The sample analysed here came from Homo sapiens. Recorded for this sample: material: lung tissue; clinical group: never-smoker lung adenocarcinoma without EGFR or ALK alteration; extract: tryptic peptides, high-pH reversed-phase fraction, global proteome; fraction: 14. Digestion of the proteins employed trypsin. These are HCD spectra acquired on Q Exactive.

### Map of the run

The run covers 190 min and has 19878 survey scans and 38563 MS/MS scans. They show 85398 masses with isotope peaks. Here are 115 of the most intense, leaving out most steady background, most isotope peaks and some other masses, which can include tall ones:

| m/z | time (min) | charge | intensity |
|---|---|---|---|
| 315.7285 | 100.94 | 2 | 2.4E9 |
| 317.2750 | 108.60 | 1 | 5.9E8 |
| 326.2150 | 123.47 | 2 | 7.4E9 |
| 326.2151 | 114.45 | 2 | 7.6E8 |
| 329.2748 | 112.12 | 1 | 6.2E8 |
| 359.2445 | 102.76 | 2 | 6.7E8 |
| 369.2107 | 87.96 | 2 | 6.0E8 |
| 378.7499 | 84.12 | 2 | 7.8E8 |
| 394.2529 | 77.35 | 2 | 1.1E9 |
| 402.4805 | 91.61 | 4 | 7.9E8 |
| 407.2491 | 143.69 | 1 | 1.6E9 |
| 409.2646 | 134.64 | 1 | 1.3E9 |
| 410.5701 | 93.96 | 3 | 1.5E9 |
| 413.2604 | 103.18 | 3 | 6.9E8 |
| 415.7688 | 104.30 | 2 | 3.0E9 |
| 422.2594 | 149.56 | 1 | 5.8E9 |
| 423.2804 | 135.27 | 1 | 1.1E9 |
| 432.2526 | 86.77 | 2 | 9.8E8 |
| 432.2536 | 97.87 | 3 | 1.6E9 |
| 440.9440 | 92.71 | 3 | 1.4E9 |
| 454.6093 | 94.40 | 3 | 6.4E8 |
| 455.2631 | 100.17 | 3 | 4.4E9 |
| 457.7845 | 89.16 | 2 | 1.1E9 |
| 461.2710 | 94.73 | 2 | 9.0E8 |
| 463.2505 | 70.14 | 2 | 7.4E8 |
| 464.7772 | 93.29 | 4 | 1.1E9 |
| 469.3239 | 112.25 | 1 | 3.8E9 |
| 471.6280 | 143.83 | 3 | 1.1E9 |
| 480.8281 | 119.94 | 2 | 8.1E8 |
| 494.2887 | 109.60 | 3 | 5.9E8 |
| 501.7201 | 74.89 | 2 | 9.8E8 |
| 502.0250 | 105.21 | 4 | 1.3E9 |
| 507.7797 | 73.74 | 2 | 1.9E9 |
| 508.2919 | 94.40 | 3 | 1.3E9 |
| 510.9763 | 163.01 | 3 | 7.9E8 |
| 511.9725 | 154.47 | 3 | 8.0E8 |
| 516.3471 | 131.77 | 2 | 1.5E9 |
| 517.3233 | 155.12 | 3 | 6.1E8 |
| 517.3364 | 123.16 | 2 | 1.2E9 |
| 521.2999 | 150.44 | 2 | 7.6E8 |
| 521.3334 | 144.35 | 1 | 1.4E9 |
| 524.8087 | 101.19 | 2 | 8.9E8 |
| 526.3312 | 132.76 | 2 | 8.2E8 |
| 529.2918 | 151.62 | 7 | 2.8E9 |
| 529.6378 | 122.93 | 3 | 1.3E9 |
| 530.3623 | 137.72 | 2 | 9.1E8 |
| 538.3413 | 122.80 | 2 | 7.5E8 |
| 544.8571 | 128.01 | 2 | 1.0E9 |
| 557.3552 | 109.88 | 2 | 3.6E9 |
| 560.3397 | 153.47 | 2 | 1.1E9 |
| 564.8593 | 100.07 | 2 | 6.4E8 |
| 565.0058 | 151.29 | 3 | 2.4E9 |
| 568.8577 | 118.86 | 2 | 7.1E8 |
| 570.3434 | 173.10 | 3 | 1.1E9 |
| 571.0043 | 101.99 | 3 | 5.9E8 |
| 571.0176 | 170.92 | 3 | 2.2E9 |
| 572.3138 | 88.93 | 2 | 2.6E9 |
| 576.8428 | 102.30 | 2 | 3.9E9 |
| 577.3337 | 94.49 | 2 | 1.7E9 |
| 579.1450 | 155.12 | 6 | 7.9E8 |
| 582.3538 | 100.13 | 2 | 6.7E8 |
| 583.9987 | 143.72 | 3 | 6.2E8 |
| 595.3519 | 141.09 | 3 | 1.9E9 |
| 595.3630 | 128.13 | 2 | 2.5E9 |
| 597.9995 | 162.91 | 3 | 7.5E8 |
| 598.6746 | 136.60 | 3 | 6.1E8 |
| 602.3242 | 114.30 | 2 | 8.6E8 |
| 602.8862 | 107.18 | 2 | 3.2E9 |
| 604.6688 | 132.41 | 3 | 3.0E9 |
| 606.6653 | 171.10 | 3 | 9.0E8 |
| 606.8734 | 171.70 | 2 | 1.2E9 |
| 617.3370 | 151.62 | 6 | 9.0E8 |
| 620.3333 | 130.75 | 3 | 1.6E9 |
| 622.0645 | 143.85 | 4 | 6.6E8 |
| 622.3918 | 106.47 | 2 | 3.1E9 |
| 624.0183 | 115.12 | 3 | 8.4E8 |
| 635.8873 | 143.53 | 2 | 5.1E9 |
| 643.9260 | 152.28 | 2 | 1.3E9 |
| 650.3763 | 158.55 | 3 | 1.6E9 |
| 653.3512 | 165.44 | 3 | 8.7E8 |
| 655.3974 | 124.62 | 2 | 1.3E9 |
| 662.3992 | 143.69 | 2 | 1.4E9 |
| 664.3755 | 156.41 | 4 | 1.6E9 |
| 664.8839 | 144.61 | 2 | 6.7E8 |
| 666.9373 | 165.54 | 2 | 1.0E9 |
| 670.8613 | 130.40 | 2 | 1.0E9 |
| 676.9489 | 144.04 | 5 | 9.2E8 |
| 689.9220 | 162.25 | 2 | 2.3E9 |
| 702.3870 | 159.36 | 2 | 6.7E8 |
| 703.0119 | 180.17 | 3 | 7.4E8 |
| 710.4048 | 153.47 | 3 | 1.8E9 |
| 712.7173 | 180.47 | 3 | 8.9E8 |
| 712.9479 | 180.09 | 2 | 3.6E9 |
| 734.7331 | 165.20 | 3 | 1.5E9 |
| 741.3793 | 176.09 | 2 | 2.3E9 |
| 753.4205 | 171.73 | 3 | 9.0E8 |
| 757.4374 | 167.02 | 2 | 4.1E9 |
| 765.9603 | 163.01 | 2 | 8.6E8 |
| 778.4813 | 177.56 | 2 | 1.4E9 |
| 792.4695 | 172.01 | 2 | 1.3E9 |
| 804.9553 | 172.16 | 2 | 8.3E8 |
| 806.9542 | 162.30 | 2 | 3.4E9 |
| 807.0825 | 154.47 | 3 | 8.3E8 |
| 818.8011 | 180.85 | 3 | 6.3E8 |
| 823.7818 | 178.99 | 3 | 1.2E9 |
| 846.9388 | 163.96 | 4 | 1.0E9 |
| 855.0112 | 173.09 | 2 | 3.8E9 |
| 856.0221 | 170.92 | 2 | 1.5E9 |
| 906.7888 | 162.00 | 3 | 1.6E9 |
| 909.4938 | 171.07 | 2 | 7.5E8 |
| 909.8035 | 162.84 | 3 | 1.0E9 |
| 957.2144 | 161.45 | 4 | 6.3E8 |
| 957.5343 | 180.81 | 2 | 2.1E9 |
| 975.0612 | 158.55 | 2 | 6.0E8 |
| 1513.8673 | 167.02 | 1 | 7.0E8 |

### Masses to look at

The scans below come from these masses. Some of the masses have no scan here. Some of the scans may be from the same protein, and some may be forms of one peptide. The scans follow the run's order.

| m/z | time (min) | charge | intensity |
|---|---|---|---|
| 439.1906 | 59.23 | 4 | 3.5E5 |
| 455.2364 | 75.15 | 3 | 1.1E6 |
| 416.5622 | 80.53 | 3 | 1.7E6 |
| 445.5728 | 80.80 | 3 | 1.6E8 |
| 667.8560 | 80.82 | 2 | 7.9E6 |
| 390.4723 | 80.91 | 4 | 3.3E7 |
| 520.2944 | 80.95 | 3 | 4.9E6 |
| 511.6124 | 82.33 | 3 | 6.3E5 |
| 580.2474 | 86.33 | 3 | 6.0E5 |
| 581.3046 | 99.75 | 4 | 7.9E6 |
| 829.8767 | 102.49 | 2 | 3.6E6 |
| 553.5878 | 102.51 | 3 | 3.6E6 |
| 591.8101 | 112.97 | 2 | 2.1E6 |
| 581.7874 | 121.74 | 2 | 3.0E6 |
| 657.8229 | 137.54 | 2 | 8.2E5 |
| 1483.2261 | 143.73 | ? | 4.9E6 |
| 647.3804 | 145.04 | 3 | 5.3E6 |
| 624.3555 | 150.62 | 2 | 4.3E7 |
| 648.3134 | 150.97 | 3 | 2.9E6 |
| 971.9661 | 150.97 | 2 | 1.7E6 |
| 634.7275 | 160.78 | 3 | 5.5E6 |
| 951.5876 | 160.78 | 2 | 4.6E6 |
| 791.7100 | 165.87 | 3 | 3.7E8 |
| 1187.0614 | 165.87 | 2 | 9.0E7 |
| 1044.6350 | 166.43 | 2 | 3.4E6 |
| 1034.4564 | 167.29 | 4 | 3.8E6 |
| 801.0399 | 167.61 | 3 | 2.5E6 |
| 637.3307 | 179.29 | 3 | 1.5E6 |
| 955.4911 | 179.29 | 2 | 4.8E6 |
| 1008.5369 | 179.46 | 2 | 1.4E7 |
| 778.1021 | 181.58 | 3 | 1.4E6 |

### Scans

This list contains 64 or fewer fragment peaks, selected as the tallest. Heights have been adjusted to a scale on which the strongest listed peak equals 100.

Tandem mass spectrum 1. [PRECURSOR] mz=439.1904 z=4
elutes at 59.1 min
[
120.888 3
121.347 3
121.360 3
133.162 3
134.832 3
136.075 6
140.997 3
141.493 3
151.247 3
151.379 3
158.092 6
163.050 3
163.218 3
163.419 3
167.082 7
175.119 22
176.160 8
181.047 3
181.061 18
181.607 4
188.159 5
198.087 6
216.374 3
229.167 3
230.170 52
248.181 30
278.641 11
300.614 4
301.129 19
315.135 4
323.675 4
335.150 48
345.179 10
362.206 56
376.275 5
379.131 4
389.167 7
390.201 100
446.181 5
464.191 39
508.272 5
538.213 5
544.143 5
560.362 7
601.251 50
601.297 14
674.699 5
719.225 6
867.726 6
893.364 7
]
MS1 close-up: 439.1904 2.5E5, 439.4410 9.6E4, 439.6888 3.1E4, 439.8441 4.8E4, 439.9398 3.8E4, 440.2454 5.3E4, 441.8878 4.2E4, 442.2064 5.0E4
ID: (+229.16)-C(+57.02)PNNM(+15.99)QYHEC(+57.02)R - very high, 99%
Source protein: Mucin-5AC (MUC5AC, P98088)
Peak identities: 175.119 [y1], 335.150 [y2], 464.191 [y3], 601.251 [y4], 301.129 [y4^2], 390.201 [b1], 601.297 [b3], 158.092 [y1-NH3], 446.181 [y3-H2O], 362.206 [a1], 136.075 [imm Y], 230.170 [intact tag]

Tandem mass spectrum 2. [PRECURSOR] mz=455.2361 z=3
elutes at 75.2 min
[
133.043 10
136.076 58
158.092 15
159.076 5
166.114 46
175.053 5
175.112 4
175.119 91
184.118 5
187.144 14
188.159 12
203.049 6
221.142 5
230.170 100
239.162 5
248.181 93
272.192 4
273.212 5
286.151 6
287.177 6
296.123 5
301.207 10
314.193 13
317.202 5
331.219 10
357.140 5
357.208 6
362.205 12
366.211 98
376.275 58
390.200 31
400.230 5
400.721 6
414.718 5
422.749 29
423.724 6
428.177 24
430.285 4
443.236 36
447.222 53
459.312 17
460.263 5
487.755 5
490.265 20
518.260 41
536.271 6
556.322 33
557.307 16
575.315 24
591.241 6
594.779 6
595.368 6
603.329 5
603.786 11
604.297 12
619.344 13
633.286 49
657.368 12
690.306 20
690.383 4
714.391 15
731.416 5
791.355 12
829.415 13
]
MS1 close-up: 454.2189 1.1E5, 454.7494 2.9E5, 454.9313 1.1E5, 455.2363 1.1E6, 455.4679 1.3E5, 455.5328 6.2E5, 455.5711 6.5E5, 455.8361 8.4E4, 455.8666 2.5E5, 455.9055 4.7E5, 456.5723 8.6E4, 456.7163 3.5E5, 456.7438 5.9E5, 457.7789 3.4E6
ID: (+229.16)-C(+57.02)GAN(+0.98)GTIERR - very high, 99%
Source protein: Mucin-5AC (MUC5AC, P98088)
Peak identities: 175.119 [y1], 331.219 [y2], 166.114 [y2^2], 460.263 [y3], 287.177 [y4^2], 731.416 [y6], 366.211 [y6^2], 423.724 [y7^2], 487.755 [y9^2], 390.200 [b1], 447.222 [b2], 518.260 [b3], 633.286 [b4], 690.306 [b5], 791.355 [b6], 158.092 [y1-NH3], 314.193 [y2-NH3], 443.236 [y3-NH3], 556.322 [y4-NH3], 657.368 [y5-NH3], 714.391 [y6-NH3], 357.208 [y6-H2O^2], 829.415 [y7-NH3], 414.718 [y7-H2O^2], 362.205 [a1], 490.265 [a3], 159.076 [internal GT], 286.151 [internal ER], 133.043 [imm C(cam)], 230.170 [intact tag]

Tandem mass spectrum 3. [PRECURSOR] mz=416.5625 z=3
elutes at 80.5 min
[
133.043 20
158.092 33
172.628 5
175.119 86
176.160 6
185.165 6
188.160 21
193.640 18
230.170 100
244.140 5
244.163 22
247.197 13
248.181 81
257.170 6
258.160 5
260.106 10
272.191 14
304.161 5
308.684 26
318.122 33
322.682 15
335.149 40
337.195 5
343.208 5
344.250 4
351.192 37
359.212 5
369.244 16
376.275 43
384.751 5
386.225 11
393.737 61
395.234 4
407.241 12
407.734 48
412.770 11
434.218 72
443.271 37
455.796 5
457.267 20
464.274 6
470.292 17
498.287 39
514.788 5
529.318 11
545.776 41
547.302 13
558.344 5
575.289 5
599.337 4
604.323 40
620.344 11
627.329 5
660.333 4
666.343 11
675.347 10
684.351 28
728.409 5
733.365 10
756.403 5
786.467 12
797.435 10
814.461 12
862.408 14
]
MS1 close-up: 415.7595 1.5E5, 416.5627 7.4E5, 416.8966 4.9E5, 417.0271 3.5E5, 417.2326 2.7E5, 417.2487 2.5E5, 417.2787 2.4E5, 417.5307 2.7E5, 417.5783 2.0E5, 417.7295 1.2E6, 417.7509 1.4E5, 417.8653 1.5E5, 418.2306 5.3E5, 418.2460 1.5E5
ID: (+229.16)-REEGLVC(+57.02)R - very high, 99%
Source protein: Mucin-5AC (MUC5AC, P98088)
Peak identities: 175.119 [y1], 335.149 [y2], 434.218 [y3], 547.302 [y4], 604.323 [y5], 733.365 [y6], 862.408 [y7], 193.640 [b1^2], 258.160 [b2^2], 322.682 [b3^2], 351.192 [b4^2], 814.461 [b5], 407.734 [b5^2], 457.267 [b6^2], 158.092 [y1-NH3], 318.122 [y2-NH3], 498.287 [b2-NH3], 627.329 [b3-NH3], 684.351 [b4-NH3], 797.435 [b5-NH3], 786.467 [a5], 260.106 [internal VC(+57.02)], 133.043 [imm C(cam)], 230.170 [intact tag]

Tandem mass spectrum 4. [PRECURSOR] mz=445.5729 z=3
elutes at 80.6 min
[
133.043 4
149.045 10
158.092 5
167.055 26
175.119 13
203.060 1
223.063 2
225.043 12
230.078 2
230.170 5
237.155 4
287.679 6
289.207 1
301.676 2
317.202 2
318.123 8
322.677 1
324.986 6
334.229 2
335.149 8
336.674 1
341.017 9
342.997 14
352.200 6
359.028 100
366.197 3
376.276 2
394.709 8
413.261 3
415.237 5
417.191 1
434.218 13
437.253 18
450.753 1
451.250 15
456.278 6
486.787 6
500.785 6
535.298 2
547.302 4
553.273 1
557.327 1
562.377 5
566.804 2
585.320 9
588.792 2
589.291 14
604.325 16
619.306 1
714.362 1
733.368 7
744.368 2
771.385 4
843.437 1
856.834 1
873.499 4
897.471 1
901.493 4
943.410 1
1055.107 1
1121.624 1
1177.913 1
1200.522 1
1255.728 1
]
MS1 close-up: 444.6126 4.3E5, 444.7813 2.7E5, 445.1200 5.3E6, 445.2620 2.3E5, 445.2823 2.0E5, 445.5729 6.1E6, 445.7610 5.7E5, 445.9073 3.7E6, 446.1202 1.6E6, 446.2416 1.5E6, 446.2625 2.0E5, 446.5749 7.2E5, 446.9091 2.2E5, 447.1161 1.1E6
Against scan 3, this peptide measures about 87.03 Da heavier. Shared peaks include scan 3's y1, y2, y3, y4, y5 and y6. Moved by the same mass, divided by the ion's charge: that scan's b1^2 to 237.155 (b2^2 here), b2^2 to 301.676 (b3^2 here), b3^2 to 366.197 (b4^2 here), b4^2 to 394.709 (b5^2 here), b5 to 901.493 (b6 here).
ID: (+229.16)-SREEGLVC(+57.02)R - very high, 99%
Source protein: Mucin-5AC (MUC5AC, P98088)
Peak identities: 175.119 [y1], 335.149 [y2], 434.218 [y3], 547.302 [y4], 604.325 [y5], 733.368 [y6], 317.202 [b1], 237.155 [b2^2], 301.676 [b3^2], 366.197 [b4^2], 394.709 [b5^2], 901.493 [b6], 451.250 [b6^2], 500.785 [b7^2], 158.092 [y1-NH3], 318.123 [y2-NH3], 417.191 [y3-NH3], 456.278 [b2-NH3], 585.320 [b3-NH3], 714.362 [b4-NH3], 771.385 [b5-NH3], 289.207 [a1], 873.499 [a6], 133.043 [imm C(cam)], 230.170 [intact tag]

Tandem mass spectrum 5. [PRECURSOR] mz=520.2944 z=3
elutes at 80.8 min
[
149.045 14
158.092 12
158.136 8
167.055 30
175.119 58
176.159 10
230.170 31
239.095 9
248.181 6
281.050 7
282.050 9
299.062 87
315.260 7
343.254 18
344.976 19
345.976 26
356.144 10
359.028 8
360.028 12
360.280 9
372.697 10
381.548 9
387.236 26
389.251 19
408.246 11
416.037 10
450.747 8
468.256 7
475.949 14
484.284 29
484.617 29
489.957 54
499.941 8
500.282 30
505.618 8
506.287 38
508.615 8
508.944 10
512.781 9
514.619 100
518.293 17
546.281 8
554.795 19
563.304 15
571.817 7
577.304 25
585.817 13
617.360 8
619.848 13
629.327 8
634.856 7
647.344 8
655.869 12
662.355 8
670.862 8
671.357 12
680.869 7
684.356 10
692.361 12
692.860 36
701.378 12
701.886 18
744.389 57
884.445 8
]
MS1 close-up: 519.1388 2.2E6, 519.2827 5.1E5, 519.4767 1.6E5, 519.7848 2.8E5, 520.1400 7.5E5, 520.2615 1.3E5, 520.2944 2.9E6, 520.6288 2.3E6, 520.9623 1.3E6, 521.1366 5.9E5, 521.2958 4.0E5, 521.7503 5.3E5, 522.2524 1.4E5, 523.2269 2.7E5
ID: (+229.16)-IC(+57.02)RRPEEITR - very high, 99%
Source protein: Mucin-5AC (MUC5AC, P98088)
Peak identities: 175.119 [y1], 389.251 [y3], 518.293 [y4], 744.389 [y6], 372.697 [y6^2], 450.747 [y7^2], 343.254 [b1], 408.246 [b4^2], 585.817 [b7^2], 158.092 [y1-NH3], 500.282 [y4-H2O], 629.327 [y5-H2O], 512.781 [b6-NH3^2], 577.304 [b7-NH3^2], 315.260 [a1], 514.619 [parent-NH3^3], 356.144 [internal PEE], 230.170 [intact tag]

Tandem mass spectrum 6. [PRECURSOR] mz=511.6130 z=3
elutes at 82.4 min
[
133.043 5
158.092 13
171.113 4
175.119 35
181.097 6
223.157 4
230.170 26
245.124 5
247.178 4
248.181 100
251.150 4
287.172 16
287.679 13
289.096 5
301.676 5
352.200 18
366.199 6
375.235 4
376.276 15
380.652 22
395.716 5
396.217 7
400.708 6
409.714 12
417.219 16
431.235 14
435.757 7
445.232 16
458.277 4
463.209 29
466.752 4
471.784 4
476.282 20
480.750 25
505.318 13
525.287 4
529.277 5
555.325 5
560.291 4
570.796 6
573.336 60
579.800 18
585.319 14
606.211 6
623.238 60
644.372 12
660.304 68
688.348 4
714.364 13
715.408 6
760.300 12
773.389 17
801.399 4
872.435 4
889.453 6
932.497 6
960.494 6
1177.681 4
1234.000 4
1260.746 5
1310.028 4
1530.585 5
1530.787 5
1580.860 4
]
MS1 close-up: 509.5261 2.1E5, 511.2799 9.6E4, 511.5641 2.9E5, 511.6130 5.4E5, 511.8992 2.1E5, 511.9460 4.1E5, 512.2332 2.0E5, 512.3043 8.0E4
ID: (+229.16)-RSQ(+0.98)ESAAPTLSR - high, 95%
Source protein: Mucin-5AC (MUC5AC, P98088)
Peak identities: 175.119 [y1], 375.235 [y3], 476.282 [y4], 573.336 [y5], 287.172 [y5^2], 644.372 [y6], 715.408 [y7], 301.676 [b3^2], 366.199 [b4^2], 409.714 [b5^2], 889.453 [b6], 445.232 [b6^2], 960.494 [b7], 480.750 [b7^2], 529.277 [b8^2], 579.800 [b9^2], 158.092 [y1-NH3], 245.124 [y2-NH3], 458.277 [y4-H2O], 555.325 [y5-H2O], 585.319 [b3-NH3], 714.364 [b4-NH3], 801.399 [b5-NH3], 400.708 [b5-H2O^2], 872.435 [b6-NH3], 570.796 [b9-H2O^2], 932.497 [a7], 230.170 [intact tag]

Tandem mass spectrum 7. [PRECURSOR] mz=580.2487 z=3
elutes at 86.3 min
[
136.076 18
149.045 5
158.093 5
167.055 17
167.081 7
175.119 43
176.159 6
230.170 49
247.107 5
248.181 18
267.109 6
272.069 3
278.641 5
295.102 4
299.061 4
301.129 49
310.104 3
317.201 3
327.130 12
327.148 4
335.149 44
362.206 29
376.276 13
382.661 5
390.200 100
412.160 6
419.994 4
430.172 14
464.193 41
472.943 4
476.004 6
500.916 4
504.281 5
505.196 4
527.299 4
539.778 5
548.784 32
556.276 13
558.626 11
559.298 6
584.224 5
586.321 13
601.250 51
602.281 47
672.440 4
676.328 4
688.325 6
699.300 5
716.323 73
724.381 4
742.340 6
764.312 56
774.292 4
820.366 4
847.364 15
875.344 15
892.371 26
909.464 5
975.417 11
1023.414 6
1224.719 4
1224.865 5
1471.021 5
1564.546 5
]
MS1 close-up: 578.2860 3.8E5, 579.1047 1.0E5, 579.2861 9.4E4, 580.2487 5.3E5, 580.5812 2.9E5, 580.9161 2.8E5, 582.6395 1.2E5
Against scan 1, the neutral mass is about 15.01 Da lighter. Recurring here: that scan's b1, y1, y2, y3, y4 and y4^2.
ID: (+229.16)-C(+57.02)PN(+0.98)NMQYHEC(+57.02)R - high, 95%
Source protein: Mucin-5AC (MUC5AC, P98088)
Peak identities: 175.119 [y1], 335.149 [y2], 464.193 [y3], 601.250 [y4], 301.129 [y4^2], 764.312 [y5], 382.661 [y5^2], 892.371 [y6], 1023.414 [y7], 390.200 [b1], 602.281 [b3], 716.323 [b4], 847.364 [b5], 975.417 [b6], 158.093 [y1-NH3], 584.224 [y4-NH3], 875.344 [y6-NH3], 699.300 [b4-NH3], 774.292 [b10-NH3^2], 362.206 [a1], 688.325 [a4], 267.109 [internal HE], 327.130 [internal PN(+0.98)N], 412.160 [internal YHE-H2O], 430.172 [internal YHE], 136.076 [imm Y], 230.170 [intact tag]

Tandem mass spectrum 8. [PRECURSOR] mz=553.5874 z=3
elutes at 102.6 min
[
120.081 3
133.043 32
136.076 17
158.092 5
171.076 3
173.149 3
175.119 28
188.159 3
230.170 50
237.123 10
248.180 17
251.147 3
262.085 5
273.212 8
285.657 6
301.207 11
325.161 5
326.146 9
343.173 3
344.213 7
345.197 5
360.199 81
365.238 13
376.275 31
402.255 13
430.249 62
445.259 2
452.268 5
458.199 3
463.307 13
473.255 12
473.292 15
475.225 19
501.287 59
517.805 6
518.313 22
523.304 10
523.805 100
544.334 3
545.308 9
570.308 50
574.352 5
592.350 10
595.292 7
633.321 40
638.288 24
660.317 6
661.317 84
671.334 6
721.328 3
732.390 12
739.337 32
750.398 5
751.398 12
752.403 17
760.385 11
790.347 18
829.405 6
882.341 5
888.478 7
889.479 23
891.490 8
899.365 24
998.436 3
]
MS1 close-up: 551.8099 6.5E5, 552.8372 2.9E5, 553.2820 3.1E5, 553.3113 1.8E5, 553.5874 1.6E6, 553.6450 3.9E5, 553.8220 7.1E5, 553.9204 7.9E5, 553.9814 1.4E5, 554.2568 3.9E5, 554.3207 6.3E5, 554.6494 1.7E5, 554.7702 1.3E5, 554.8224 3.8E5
ID: (+229.16)-AEAC(+57.02)VC(+57.02)TYN(+0.98)GQR - very high, 99%
Source protein: Mucin-5AC (MUC5AC, P98088)
Peak identities: 175.119 [y1], 360.199 [y3], 475.225 [y4], 638.288 [y5], 739.337 [y6], 899.365 [y7], 998.436 [y8], 301.207 [b1], 430.249 [b2], 501.287 [b3], 661.317 [b4], 760.385 [b5], 158.092 [y1-NH3], 343.173 [y3-NH3], 458.199 [y4-NH3], 721.328 [y6-H2O], 882.341 [y7-NH3], 273.212 [a1], 402.255 [a2], 473.292 [a3], 633.321 [a4], 732.390 [a5], 262.085 [internal C(+57.02)T], 133.043 [imm C(cam)], 136.076 [imm Y], 230.170 [intact tag]

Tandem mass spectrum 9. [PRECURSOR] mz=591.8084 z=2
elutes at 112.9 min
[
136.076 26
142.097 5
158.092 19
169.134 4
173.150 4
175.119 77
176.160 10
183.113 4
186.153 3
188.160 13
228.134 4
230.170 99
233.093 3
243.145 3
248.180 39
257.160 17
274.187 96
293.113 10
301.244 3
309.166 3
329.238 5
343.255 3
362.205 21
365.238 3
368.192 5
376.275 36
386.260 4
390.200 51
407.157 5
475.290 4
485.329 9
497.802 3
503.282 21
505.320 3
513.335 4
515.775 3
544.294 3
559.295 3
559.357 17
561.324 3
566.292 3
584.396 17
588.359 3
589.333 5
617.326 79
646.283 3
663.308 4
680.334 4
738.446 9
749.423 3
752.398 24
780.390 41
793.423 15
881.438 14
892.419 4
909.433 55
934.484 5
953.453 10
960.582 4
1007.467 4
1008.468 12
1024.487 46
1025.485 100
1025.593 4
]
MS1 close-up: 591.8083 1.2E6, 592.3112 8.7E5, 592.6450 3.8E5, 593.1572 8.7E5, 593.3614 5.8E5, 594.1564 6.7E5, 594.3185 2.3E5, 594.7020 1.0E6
ID: (+229.16)-C(+57.02)LNYEVR - very high, 99%
Source protein: Mucin-5AC (MUC5AC, P98088)
Peak identities: 175.119 [y1], 274.187 [y2], 566.292 [y4], 680.334 [y5], 793.423 [y6], 390.200 [b1], 503.282 [b2], 617.326 [b3], 780.390 [b4], 909.433 [b5], 158.092 [y1-NH3], 257.160 [y2-NH3], 663.308 [y5-NH3], 362.205 [a1], 475.290 [a2], 589.333 [a3], 752.398 [a4], 881.438 [a5], 228.134 [internal LN], 293.113 [internal YE], 407.157 [internal NYE], 136.076 [imm Y], 230.170 [intact tag]

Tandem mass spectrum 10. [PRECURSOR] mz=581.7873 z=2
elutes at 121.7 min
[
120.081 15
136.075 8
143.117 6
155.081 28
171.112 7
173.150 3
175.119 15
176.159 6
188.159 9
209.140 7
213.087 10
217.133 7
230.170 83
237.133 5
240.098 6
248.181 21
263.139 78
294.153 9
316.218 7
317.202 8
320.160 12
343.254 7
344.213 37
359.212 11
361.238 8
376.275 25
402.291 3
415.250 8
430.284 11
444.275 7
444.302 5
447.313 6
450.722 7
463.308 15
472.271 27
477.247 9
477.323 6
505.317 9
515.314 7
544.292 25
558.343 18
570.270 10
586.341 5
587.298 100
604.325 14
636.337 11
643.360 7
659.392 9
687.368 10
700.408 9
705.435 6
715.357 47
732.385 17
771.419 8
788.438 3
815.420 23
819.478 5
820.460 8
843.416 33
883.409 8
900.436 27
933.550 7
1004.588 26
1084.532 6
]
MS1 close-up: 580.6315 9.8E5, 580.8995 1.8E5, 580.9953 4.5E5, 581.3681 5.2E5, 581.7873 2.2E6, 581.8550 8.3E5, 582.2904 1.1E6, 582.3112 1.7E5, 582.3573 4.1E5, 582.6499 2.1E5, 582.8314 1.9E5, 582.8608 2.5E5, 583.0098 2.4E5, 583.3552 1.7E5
ID: (+229.16)-NQDQQGPF - very high, 99%
Source protein: Mucin-5AC (MUC5AC, P98088)
Peak identities: 263.139 [y2], 320.160 [y3], 344.213 [b1], 472.271 [b2], 587.298 [b3], 715.357 [b4], 843.416 [b5], 900.436 [b6], 570.270 [b3-NH3], 883.409 [b6-NH3], 316.218 [a1], 444.275 [a2], 815.420 [a5], 155.081 [internal GP], 120.081 [imm F], 230.170 [intact tag]

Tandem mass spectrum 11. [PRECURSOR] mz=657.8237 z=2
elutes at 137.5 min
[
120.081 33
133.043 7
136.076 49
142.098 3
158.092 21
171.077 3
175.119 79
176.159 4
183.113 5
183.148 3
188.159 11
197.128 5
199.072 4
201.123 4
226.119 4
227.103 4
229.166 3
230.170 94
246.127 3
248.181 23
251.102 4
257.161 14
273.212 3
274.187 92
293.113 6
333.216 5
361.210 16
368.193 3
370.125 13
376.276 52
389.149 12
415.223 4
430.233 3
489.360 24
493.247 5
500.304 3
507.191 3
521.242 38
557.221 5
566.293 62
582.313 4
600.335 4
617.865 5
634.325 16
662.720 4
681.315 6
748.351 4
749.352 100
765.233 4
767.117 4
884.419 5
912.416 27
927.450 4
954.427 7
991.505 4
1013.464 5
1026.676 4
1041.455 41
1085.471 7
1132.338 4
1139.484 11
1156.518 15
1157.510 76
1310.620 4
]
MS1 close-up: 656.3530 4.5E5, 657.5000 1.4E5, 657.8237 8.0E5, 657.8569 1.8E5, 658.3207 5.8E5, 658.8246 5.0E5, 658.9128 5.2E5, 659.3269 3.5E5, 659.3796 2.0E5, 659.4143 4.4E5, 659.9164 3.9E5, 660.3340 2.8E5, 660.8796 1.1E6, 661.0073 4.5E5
Against scan 9, this peptide measures about 132.03 Da heavier. The peaks in common include scan 9's y1, y2 and y4. Shifted by that mass: scan 9's b3 to 749.352 (b4 here), b4 to 912.416 (b5 here), b5 to 1041.455 (b6 here).
ID: (+229.16)-MC(+57.02)LN(+0.98)YEVR - very high, 99%
Source protein: Mucin-5AC (MUC5AC, P98088)
Peak identities: 175.119 [y1], 274.187 [y2], 566.293 [y4], 681.315 [y5], 954.427 [y7], 361.210 [b1], 521.242 [b2], 634.325 [b3], 749.352 [b4], 912.416 [b5], 1041.455 [b6], 158.092 [y1-NH3], 257.161 [y2-NH3], 333.216 [a1], 493.247 [a2], 884.419 [a5], 1013.464 [a6], 293.113 [internal YE], 389.149 [internal C(+57.02)LN(+0.98)], 133.043 [imm C(cam)], 136.076 [imm Y], 230.170 [intact tag]

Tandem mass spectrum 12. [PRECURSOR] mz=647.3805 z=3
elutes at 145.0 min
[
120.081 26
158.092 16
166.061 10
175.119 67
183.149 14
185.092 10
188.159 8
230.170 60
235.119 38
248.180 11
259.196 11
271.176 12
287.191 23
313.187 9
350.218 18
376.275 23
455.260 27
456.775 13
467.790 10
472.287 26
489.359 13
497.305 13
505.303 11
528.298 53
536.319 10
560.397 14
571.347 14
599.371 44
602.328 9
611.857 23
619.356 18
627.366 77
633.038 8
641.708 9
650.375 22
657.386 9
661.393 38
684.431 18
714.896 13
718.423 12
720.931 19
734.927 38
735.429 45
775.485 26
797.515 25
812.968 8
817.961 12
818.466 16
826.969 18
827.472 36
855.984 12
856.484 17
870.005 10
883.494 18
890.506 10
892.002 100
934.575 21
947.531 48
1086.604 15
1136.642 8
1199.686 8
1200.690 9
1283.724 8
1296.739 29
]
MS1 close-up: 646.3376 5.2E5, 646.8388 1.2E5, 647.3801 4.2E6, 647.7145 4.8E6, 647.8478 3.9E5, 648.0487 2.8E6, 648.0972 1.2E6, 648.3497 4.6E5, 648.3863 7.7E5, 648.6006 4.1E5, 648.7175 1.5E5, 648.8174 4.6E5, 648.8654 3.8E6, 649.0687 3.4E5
ID: (+229.16)-GPSGVPLRGATVFPSLR - very high, 99%
Source protein: Mucin-5AC (MUC5AC, P98088)
Peak identities: 175.119 [y1], 472.287 [y4], 619.356 [y5], 718.423 [y6], 890.506 [y8], 947.531 [y9], 657.386 [y12^2], 735.429 [y14^2], 827.472 [y16^2], 287.191 [b1], 528.298 [b4], 627.366 [b5], 497.305 [b8^2], 611.857 [b11^2], 661.393 [b12^2], 734.927 [b13^2], 826.969 [b15^2], 158.092 [y1-NH3], 271.176 [y2-NH3], 455.260 [y4-NH3], 602.328 [y5-NH3], 1086.604 [y10-NH3], 1199.686 [y11-NH3], 1296.739 [y12-NH3], 817.961 [b15-H2O^2], 259.196 [a1], 599.371 [a5], 641.708 [parent-NH3^3], 185.092 [internal PS], 120.081 [imm F], 230.170 [intact tag], 818.466 [b15-H2O^2 iso1], 1200.690 [y11-NH3 iso1]

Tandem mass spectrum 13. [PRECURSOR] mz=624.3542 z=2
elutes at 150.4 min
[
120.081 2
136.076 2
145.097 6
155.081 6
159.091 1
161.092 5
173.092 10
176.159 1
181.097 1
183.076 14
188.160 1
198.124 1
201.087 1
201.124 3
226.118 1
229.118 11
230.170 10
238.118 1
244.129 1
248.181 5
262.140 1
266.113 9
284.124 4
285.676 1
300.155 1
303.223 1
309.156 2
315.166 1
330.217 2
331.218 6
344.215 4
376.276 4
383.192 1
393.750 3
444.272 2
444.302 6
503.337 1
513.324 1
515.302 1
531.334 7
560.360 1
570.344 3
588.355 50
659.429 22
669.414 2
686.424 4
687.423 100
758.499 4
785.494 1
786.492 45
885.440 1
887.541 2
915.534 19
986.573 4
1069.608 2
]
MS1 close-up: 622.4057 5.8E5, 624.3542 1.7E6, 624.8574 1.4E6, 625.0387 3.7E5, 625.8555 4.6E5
ID: (+229.16)-TLSGVVEATAA - very high, 99%
Source protein: Mucin-5AC (MUC5AC, P98088)
Peak identities: 161.092 [y2], 262.140 [y3], 331.218 [b1], 444.302 [b2], 531.334 [b3], 588.355 [b4], 687.423 [b5], 786.492 [b6], 915.534 [b7], 986.573 [b8], 244.129 [y3-H2O], 315.166 [y4-H2O], 513.324 [b3-H2O], 570.344 [b4-H2O], 669.414 [b5-H2O], 1069.608 [b9-H2O], 303.223 [a1], 503.337 [a3], 560.360 [a4], 659.429 [a5], 758.499 [a6], 887.541 [a7], 145.097 [internal AT-CO], 155.081 [internal AT-H2O], 173.092 [internal AT], 183.076 [internal EA-H2O], 201.087 [internal EA], 201.124 [internal LS], 229.118 [internal VE], 300.155 [internal VEA], 230.170 [intact tag]

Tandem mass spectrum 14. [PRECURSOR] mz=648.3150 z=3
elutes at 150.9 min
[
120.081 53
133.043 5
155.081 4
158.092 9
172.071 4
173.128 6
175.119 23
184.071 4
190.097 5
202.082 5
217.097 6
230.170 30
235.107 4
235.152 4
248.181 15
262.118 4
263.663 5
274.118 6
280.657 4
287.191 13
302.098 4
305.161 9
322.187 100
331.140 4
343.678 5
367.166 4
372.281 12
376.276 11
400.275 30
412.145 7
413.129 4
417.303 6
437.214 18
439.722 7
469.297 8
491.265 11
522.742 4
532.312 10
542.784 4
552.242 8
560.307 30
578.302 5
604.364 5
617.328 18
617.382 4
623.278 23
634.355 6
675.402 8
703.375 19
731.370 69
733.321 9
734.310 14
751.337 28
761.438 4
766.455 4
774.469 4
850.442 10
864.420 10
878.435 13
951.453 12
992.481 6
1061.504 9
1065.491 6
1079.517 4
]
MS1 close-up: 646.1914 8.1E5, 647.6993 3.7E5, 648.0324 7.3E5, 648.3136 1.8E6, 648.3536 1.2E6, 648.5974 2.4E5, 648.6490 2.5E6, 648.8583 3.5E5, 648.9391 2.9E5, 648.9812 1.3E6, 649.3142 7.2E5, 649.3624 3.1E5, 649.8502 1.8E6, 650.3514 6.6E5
ID: (+229.16)-GLC(+57.02)GNFNSIQADDFR - very high, 99%
Source protein: Mucin-5AC (MUC5AC, P98088)
Peak identities: 175.119 [y1], 322.187 [y2], 437.214 [y3], 552.242 [y4], 623.278 [y5], 751.337 [y6], 864.420 [y7], 951.453 [y8], 1065.491 [y9], 287.191 [b1], 400.275 [b2], 560.307 [b3], 617.328 [b4], 731.370 [b5], 878.435 [b6], 992.481 [b7], 1079.517 [b8], 158.092 [y1-NH3], 305.161 [y2-NH3], 733.321 [y6-H2O], 734.310 [y6-NH3], 367.166 [y6-H2O^2], 1061.504 [b8-H2O], 372.281 [a2], 532.312 [a3], 703.375 [a5], 850.442 [a6], 172.071 [internal GN], 184.071 [internal NS-H2O], 202.082 [internal NS], 262.118 [internal NF], 302.098 [internal ADD], 120.081 [imm F], 133.043 [imm C(cam)], 230.170 [intact tag]

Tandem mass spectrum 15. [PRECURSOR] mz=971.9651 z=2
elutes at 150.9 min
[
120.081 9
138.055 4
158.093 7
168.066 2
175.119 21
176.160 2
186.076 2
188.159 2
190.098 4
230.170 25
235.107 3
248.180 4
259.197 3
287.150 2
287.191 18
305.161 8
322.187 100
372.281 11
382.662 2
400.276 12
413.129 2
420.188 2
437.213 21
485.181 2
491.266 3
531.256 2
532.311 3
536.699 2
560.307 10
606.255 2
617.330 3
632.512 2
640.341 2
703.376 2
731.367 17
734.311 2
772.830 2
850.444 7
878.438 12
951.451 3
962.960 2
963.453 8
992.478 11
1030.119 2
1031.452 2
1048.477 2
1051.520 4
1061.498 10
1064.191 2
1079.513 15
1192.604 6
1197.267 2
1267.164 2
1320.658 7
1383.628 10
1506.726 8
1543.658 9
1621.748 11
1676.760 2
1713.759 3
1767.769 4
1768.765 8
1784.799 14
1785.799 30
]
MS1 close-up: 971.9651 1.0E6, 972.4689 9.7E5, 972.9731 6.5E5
The same neutral mass as scan 14, in a different charge state and at about the same time. Recurring here: scan 14's b5, b6, b7, b8, y1, y2, y3 and y8.
ID: (+229.16)-GLC(+57.02)GNFNSIQADDFR - very high, 99%
Source protein: Mucin-5AC (MUC5AC, P98088)
Peak identities: 175.119 [y1], 322.187 [y2], 437.213 [y3], 951.451 [y8], 1383.628 [y12], 1543.658 [y13], 287.191 [b1], 400.276 [b2], 560.307 [b3], 617.330 [b4], 731.367 [b5], 878.438 [b6], 992.478 [b7], 1079.513 [b8], 1192.604 [b9], 1320.658 [b10], 1506.726 [b12], 1621.748 [b13], 158.093 [y1-NH3], 305.161 [y2-NH3], 420.188 [y3-NH3], 606.255 [y5-NH3], 734.311 [y6-NH3], 1048.477 [y9-NH3], 1061.498 [b8-H2O], 259.197 [a1], 372.281 [a2], 532.311 [a3], 703.376 [a5], 850.444 [a6], 1051.520 [a8], 962.960 [parent-H2O^2], 963.453 [parent-NH3^2], 120.081 [imm F], 230.170 [intact tag]

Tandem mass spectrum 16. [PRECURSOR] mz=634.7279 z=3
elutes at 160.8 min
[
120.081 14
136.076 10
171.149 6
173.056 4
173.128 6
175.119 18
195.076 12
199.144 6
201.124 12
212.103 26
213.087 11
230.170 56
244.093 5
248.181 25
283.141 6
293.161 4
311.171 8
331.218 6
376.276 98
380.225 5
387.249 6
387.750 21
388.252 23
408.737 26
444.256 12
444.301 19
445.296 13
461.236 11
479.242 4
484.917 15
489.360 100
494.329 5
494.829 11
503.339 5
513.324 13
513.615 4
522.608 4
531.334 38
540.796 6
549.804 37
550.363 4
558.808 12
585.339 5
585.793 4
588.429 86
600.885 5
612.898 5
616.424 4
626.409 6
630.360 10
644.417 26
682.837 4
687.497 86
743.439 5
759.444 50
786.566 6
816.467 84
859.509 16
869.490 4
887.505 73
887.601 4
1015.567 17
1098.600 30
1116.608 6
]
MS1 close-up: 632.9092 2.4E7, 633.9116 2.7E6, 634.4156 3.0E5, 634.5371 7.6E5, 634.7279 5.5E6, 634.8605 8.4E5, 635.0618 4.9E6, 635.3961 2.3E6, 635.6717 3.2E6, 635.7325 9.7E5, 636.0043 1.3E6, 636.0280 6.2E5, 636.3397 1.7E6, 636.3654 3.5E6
ID: (+229.16)-TLSLDGAQTVVVIK(+229.16) - very high, 99%
Source protein: Mucin-5AC (MUC5AC, P98088)
Peak identities: 376.276 [y1], 489.360 [y2], 588.429 [y3], 687.497 [y4], 786.566 [y5], 331.218 [b1], 444.301 [b2], 531.334 [b3], 644.417 [b4], 759.444 [b5], 816.467 [b6], 887.505 [b7], 1015.567 [b8], 1116.608 [b9], 513.324 [b3-H2O], 626.409 [b4-H2O], 869.490 [b7-H2O], 1098.600 [b9-H2O], 503.339 [a3], 616.424 [a4], 859.509 [a7], 171.149 [internal VV-CO], 173.056 [internal DG], 173.128 [internal LS-CO], 199.144 [internal VV], 201.124 [internal LS], 244.093 [internal DGA], 230.170 [intact tag]

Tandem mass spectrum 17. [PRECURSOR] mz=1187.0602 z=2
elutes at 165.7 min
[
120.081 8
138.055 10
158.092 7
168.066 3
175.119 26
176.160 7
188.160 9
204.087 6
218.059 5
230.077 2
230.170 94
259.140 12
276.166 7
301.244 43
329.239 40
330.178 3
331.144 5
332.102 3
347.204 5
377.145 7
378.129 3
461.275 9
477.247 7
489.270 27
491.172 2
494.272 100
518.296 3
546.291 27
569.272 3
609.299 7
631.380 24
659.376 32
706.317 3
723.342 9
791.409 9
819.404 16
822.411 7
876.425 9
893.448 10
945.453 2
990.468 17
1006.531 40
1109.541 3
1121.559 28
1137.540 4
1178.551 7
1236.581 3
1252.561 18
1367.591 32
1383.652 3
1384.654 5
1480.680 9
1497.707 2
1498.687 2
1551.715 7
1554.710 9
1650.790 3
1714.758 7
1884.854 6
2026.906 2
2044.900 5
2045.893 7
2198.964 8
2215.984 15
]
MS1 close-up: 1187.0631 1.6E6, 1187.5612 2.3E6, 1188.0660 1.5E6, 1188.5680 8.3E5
ID: (+229.16)-VC(+57.02)GLC(+57.02)GNFDDIAVNDFATR - very high, 99%
Source protein: Mucin-5AC (MUC5AC, P98088)
Peak identities: 175.119 [y1], 276.166 [y2], 347.204 [y3], 494.272 [y4], 609.299 [y5], 723.342 [y6], 822.411 [y7], 893.448 [y8], 1006.531 [y9], 1121.559 [y10], 1236.581 [y11], 1383.652 [y12], 1497.707 [y13], 1554.710 [y14], 1714.758 [y15], 1884.854 [y17], 2044.900 [y18], 329.239 [b1], 489.270 [b2], 546.291 [b3], 659.376 [b4], 819.404 [b5], 876.425 [b6], 990.468 [b7], 1137.540 [b8], 1252.561 [b9], 1367.591 [b10], 1480.680 [b11], 1551.715 [b12], 1650.790 [b13], 2026.906 [b16], 158.092 [y1-NH3], 259.140 [y2-NH3], 330.178 [y3-NH3], 477.247 [y4-NH3], 706.317 [y6-NH3], 301.244 [a1], 461.275 [a2], 518.296 [a3], 631.380 [a4], 791.409 [a5], 1109.541 [a8], 1178.551 [parent-NH3^2], 218.059 [internal C(+57.02)G], 230.077 [internal ND], 331.144 [internal C(+57.02)GL], 332.102 [internal C(+57.02)GN], 377.145 [internal NFD], 378.129 [internal FDD], 491.172 [internal C(+57.02)GLC(+57.02)], 120.081 [imm F], 230.170 [intact tag], 2045.893 [y18 iso1]

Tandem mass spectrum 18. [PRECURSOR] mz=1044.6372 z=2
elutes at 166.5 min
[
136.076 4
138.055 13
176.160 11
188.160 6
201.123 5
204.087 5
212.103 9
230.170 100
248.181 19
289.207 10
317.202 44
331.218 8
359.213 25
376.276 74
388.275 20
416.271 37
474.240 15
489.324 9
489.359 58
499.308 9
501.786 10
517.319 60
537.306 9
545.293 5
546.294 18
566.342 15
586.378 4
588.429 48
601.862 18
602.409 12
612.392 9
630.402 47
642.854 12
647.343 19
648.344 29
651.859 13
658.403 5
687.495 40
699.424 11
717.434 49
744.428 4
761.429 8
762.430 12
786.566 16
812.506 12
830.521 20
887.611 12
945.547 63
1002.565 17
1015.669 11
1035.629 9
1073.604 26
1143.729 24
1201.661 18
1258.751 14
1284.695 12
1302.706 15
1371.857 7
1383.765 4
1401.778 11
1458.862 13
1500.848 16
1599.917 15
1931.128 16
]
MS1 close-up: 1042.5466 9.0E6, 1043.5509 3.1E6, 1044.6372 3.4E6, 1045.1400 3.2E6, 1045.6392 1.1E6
Relative to scan 16, the neutral mass is about 186.10 Da heavier. Shared peaks include scan 16's y1, y2, y3, y4 and y5. Moved by the same mass: scan 16's b1 to 517.319 (b3 here), b2 to 630.402 (b4 here), b3 to 717.434 (b5 here), b4 to 830.521 (b6 here), b5 to 945.547 (b7 here).
ID: (+229.16)-SVTLSLDGAQTVVVIK(+229.16) - very high, 99%
Source protein: Mucin-5AC (MUC5AC, P98088)
Peak identities: 376.276 [y1], 489.359 [y2], 588.429 [y3], 687.495 [y4], 786.566 [y5], 887.611 [y6], 1015.669 [y7], 1143.729 [y9], 1258.751 [y10], 1458.862 [y12], 317.202 [b1], 416.271 [b2], 517.319 [b3], 630.402 [b4], 717.434 [b5], 830.521 [b6], 945.547 [b7], 1002.565 [b8], 1073.604 [b9], 1201.661 [b10], 1302.706 [b11], 1401.778 [b12], 1500.848 [b13], 1599.917 [b14], 499.308 [b3-H2O], 612.392 [b4-H2O], 699.424 [b5-H2O], 812.506 [b6-H2O], 1284.695 [b11-H2O], 1383.765 [b12-H2O], 289.207 [a1], 388.275 [a2], 489.324 [a3], 602.409 [a4], 1035.629 [parent-H2O^2], 201.123 [internal VT], 230.170 [intact tag]

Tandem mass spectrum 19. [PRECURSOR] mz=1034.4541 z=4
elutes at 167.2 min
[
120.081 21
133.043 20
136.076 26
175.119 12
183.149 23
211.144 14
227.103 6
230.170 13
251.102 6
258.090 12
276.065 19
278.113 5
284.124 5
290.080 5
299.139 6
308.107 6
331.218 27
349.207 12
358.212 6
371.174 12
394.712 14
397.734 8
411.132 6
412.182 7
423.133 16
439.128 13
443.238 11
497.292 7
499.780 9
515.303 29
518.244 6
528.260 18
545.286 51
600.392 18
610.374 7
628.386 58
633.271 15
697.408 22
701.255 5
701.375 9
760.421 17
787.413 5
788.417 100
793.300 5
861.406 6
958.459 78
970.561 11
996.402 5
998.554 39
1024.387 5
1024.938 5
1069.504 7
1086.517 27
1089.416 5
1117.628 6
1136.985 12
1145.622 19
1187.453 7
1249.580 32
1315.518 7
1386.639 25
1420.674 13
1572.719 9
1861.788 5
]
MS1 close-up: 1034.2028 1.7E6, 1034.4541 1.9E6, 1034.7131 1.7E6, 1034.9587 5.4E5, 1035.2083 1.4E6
ID: (+229.16)-TPSIC(+57.02)PLFC(+57.02)DYYN(+0.98)PEGQC(+57.02)EWHYQPC(+57.02)GVPC(+57.02)LR selected as M+1 - moderate, 75%; else (+229.16)-TPSIC(+57.02)PLFC(+57.02)DYYNPEGQC(+57.02)EWHYQPC(+57.02)GVPC(+57.02)LR selected as M+2 - very low, 10%
A deamidated peptide is hard to tell from a heavier isotope of the unmodified one.
Source protein: Mucin-5AC (MUC5AC, P98088)
Peak identities (top candidate): 175.119 [y1], 545.286 [y4], 701.375 [y6], 861.406 [y7], 958.459 [y8], 1086.517 [y9], 1249.580 [y10], 1386.639 [y11], 1572.719 [y12], 1861.788 [y14], 1136.985 [y18^2], 331.218 [b1], 515.303 [b3], 628.386 [b4], 788.417 [b5], 998.554 [b7], 1145.622 [b8], 1420.674 [b10], 528.260 [y4-NH3], 497.292 [b3-H2O], 610.374 [b4-H2O], 600.392 [a4], 760.421 [a5], 970.561 [a7], 1117.628 [a8], 183.149 [internal PL-CO], 211.144 [internal PL], 227.103 [internal PE], 258.090 [internal C(+57.02)P], 276.065 [internal C(+57.02)D], 284.124 [internal PEG], 290.080 [internal C(+57.02)E], 308.107 [internal FC(+57.02)], 358.212 [internal PLF], 371.174 [internal IC(+57.02)P], 412.182 [internal PEGQ], 423.133 [internal FC(+57.02)D], 439.128 [internal C(+57.02)DY], 518.244 [internal C(+57.02)PLF], 633.271 [internal PLFC(+57.02)D], 701.255 [internal PEGQC(+57.02)E], 120.081 [imm F], 133.043 [imm C(cam)], 136.076 [imm Y], 230.170 [intact tag]

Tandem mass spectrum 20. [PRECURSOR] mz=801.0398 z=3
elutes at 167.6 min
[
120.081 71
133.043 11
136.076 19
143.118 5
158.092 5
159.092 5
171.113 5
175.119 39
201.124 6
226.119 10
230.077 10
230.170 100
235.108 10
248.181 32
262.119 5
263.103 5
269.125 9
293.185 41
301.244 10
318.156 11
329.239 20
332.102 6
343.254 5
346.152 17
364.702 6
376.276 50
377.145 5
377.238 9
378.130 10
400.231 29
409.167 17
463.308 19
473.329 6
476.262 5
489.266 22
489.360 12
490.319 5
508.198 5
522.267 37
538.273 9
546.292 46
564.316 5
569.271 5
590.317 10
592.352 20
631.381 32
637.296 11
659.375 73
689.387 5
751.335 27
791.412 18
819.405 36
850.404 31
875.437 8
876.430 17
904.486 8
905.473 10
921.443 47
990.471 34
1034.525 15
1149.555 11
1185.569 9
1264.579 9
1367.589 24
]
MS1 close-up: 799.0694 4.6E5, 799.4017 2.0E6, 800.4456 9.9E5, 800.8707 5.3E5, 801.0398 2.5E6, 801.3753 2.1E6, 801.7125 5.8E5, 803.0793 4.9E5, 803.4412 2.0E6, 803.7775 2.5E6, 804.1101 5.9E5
Against scan 17, the neutral mass is about 27.99 Da heavier. The peaks in common include scan 17's b2, b3, b4, b5, b6, b7, b10 and y1. Shifted by that mass: scan 17's y4 to 522.267, y5 to 637.296, y6 to 751.335, y7 to 850.404, y8 to 921.443.
ID: (+229.16)-VC(+57.02)GLC(+57.02)GNFDDIAVNDFAT(+27.99)R - high, 85%
Source protein: Mucin-5AC (MUC5AC, P98088)
Peak identities: 175.119 [y1], 522.267 [y4], 637.296 [y5], 751.335 [y6], 850.404 [y7], 921.443 [y8], 1034.525 [y9], 1149.555 [y10], 1264.579 [y11], 329.239 [b1], 489.266 [b2], 546.292 [b3], 659.375 [b4], 819.405 [b5], 876.430 [b6], 990.471 [b7], 1367.589 [b10], 158.092 [y1-NH3], 301.244 [a1], 631.381 [a4], 791.412 [a5], 143.118 [internal GL-CO], 171.113 [internal GL], 230.077 [internal ND], 235.108 [internal FD-CO], 262.119 [internal NF], 263.103 [internal FD], 332.102 [internal C(+57.02)GN], 377.145 [internal NFD], 378.130 [internal FDD], 120.081 [imm F], 133.043 [imm C(cam)], 230.170 [intact tag]

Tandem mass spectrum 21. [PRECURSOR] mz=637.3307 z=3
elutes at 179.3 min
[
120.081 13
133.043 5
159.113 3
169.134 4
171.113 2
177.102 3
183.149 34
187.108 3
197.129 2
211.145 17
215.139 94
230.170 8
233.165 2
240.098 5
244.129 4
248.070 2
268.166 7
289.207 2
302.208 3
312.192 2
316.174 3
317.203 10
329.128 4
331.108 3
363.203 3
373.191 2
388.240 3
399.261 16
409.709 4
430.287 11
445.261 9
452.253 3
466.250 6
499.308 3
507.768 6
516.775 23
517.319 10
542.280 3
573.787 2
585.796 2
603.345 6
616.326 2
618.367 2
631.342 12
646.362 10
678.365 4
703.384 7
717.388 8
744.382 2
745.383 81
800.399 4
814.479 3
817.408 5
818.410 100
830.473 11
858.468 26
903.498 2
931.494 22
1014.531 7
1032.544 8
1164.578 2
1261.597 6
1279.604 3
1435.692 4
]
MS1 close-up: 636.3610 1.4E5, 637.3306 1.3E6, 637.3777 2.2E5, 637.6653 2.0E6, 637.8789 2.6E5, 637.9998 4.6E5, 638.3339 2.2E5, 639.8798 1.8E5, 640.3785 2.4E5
ID: (+229.16)-SLSEGDITC(+57.02)SVGFIPV - very high, 99%
Source protein: Mucin-5AC (MUC5AC, P98088)
Peak identities: 215.139 [y2], 317.203 [b1], 430.287 [b2], 517.319 [b3], 646.362 [b4], 703.384 [b5], 818.410 [b6], 931.494 [b7], 1032.544 [b8], 1279.604 [b10], 1435.692 [b12], 197.129 [y2-H2O], 499.308 [b3-H2O], 800.399 [b6-H2O], 1014.531 [b8-H2O], 1261.597 [b10-H2O], 289.207 [a1], 618.367 [a4], 903.498 [a7], 159.113 [internal SV-CO], 183.149 [internal IP-CO], 187.108 [internal SV], 211.145 [internal IP], 244.129 [internal SVG], 248.070 [internal C(+57.02)S], 120.081 [imm F], 133.043 [imm C(cam)], 230.170 [intact tag]

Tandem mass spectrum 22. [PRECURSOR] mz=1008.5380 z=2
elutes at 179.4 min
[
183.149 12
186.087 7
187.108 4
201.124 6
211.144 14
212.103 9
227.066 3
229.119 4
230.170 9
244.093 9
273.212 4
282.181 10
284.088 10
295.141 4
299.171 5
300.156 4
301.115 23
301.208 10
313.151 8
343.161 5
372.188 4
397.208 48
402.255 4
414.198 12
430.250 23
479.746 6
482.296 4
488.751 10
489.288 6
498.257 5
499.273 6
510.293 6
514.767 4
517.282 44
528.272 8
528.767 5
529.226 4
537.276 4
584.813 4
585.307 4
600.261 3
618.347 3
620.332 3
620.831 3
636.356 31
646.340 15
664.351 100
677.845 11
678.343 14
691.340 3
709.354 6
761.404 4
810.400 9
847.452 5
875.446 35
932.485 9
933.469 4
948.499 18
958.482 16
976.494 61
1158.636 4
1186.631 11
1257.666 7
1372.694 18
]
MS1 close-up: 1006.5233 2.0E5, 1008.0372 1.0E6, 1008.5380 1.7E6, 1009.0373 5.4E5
ID: (+229.16)-AESFPNTPLADLGQDVI - high, 90%
Source protein: Mucin-5AC (MUC5AC, P98088)
Peak identities: 301.208 [b1], 430.250 [b2], 517.282 [b3], 664.351 [b4], 761.404 [b5], 875.446 [b6], 976.494 [b7], 1186.631 [b9], 1257.666 [b10], 1372.694 [b11], 499.273 [b3-H2O], 646.340 [b4-H2O], 958.482 [b7-H2O], 273.212 [a1], 402.255 [a2], 489.288 [a3], 636.356 [a4], 847.452 [a6], 948.499 [a7], 1158.636 [a9], 183.149 [internal PL-CO], 186.087 [internal GQ], 201.124 [internal DL-CO], 211.144 [internal PL], 212.103 [internal PN], 229.119 [internal DL], 244.093 [internal QD], 282.181 [internal PLA], 295.141 [internal PNT-H2O], 299.171 [internal LGQ], 300.156 [internal LAD], 301.115 [internal GQD], 313.151 [internal PNT], 343.161 [internal QDV], 397.208 [internal PLAD], 414.198 [internal DLGQ], 510.293 [internal PLADL], 230.170 [intact tag]

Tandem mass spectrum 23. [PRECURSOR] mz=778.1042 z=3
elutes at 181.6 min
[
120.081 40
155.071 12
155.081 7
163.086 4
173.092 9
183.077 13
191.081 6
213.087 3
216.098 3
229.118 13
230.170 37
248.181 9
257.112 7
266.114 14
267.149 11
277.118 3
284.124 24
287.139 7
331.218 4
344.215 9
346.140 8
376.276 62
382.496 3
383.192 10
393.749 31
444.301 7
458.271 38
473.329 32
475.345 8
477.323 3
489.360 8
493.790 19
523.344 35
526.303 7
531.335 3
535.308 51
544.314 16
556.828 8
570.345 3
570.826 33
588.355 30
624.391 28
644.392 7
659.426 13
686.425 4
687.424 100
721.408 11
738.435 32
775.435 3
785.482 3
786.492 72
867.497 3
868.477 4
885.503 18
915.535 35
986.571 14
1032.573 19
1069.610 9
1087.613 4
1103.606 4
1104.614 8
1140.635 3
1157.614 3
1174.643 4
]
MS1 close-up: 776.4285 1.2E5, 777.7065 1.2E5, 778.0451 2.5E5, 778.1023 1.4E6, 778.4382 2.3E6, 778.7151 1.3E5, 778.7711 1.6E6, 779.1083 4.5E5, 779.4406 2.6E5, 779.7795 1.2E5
Compared with scan 13, the neutral mass is about 1084.60 Da heavier. Shared peaks include that scan's b1, b2, b3, b4, b5, b6, b7 and b8.
ID: (+229.16)-TLSGVVEATAAAFFNTFK(+229.16) - very high, 99%
Source protein: Mucin-5AC (MUC5AC, P98088)
Peak identities: 376.276 [y1], 523.344 [y2], 624.391 [y3], 738.435 [y4], 885.503 [y5], 1032.573 [y6], 1103.606 [y7], 1174.643 [y8], 331.218 [b1], 444.301 [b2], 531.335 [b3], 588.355 [b4], 687.424 [b5], 786.492 [b6], 915.535 [b7], 986.571 [b8], 1087.613 [b9], 721.408 [y4-NH3], 867.497 [y5-H2O], 868.477 [y5-NH3], 1157.614 [y8-NH3], 570.345 [b4-H2O], 1069.610 [b9-H2O], 1140.635 [b10-H2O], 659.426 [a5], 155.081 [internal AT-H2O], 173.092 [internal AT], 216.098 [internal NT], 229.118 [internal VE], 120.081 [imm F], 230.170 [intact tag]

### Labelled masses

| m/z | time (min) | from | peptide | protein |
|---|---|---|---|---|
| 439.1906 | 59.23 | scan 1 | (+229.16)-C(+57.02)PNNM(+15.99)QYHEC(+57.02)R | MUC5AC |
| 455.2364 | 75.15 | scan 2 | (+229.16)-C(+57.02)GAN(+0.98)GTIERR | MUC5AC |
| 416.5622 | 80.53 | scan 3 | (+229.16)-REEGLVC(+57.02)R | MUC5AC |
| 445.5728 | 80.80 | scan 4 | (+229.16)-SREEGLVC(+57.02)R | MUC5AC |
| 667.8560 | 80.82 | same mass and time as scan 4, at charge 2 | (+229.16)-SREEGLVC(+57.02)R | MUC5AC |
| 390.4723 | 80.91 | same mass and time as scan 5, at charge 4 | (+229.16)-IC(+57.02)RRPEEITR | MUC5AC |
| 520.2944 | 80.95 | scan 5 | (+229.16)-IC(+57.02)RRPEEITR | MUC5AC |
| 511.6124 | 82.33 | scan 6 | (+229.16)-RSQ(+0.98)ESAAPTLSR | MUC5AC |
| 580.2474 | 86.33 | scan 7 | (+229.16)-C(+57.02)PN(+0.98)NMQYHEC(+57.02)R | MUC5AC |
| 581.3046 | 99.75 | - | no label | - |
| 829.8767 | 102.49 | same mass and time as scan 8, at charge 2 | (+229.16)-AEAC(+57.02)VC(+57.02)TYN(+0.98)GQR | MUC5AC |
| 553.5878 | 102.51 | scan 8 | (+229.16)-AEAC(+57.02)VC(+57.02)TYN(+0.98)GQR | MUC5AC |
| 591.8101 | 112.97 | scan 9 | (+229.16)-C(+57.02)LNYEVR | MUC5AC |
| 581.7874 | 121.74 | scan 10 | (+229.16)-NQDQQGPF | MUC5AC |
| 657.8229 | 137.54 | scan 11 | (+229.16)-MC(+57.02)LN(+0.98)YEVR | MUC5AC |
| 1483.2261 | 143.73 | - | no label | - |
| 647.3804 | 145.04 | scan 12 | (+229.16)-GPSGVPLRGATVFPSLR | MUC5AC |
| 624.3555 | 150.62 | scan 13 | (+229.16)-TLSGVVEATAA | MUC5AC |
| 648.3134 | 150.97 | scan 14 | (+229.16)-GLC(+57.02)GNFNSIQADDFR | MUC5AC |
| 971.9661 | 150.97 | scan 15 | (+229.16)-GLC(+57.02)GNFNSIQADDFR | MUC5AC |
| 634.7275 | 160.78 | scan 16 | (+229.16)-TLSLDGAQTVVVIK(+229.16) | MUC5AC |
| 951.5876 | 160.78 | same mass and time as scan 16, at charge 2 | (+229.16)-TLSLDGAQTVVVIK(+229.16) | MUC5AC |
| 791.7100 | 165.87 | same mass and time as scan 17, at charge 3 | (+229.16)-VC(+57.02)GLC(+57.02)GNFDDIAVNDFATR | MUC5AC |
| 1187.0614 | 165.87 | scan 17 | (+229.16)-VC(+57.02)GLC(+57.02)GNFDDIAVNDFATR | MUC5AC |
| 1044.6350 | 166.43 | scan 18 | (+229.16)-SVTLSLDGAQTVVVIK(+229.16) | MUC5AC |
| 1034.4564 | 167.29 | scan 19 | (+229.16)-TPSIC(+57.02)PLFC(+57.02)DYYN(+0.98)PEGQC(+57.02)EWHYQPC(+57.02)GVPC(+57.02)LR selected as M+1 (uncertain) | MUC5AC |
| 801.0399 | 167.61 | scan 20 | (+229.16)-VC(+57.02)GLC(+57.02)GNFDDIAVNDFAT(+27.99)R | MUC5AC |
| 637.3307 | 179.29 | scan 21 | (+229.16)-SLSEGDITC(+57.02)SVGFIPV | MUC5AC |
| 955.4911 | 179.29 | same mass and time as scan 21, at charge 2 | (+229.16)-SLSEGDITC(+57.02)SVGFIPV | MUC5AC |
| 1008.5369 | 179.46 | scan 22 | (+229.16)-AESFPNTPLADLGQDVI | MUC5AC |
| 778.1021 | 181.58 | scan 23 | (+229.16)-TLSGVVEATAAAFFNTFK(+229.16) | MUC5AC |

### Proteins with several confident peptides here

- Scans 1, 2, 3, 4, 5, 6, 7, 8, 9, 10, 11, 12, 13, 14, 15, 16, 17, 18, 19, 20, 21, 22 and 23: 20 peptides of Mucin-5AC (MUC5AC, P98088). These scans cover residues 48-64, 124-135, 338-348, 489-504, 569-601, 723-738, 1032-1050, 1157-1187, 1272-1283, 1305-1314, 1626-1642, 1780-1789, 1812-1828 and 1830-1837 of its 5654 residues.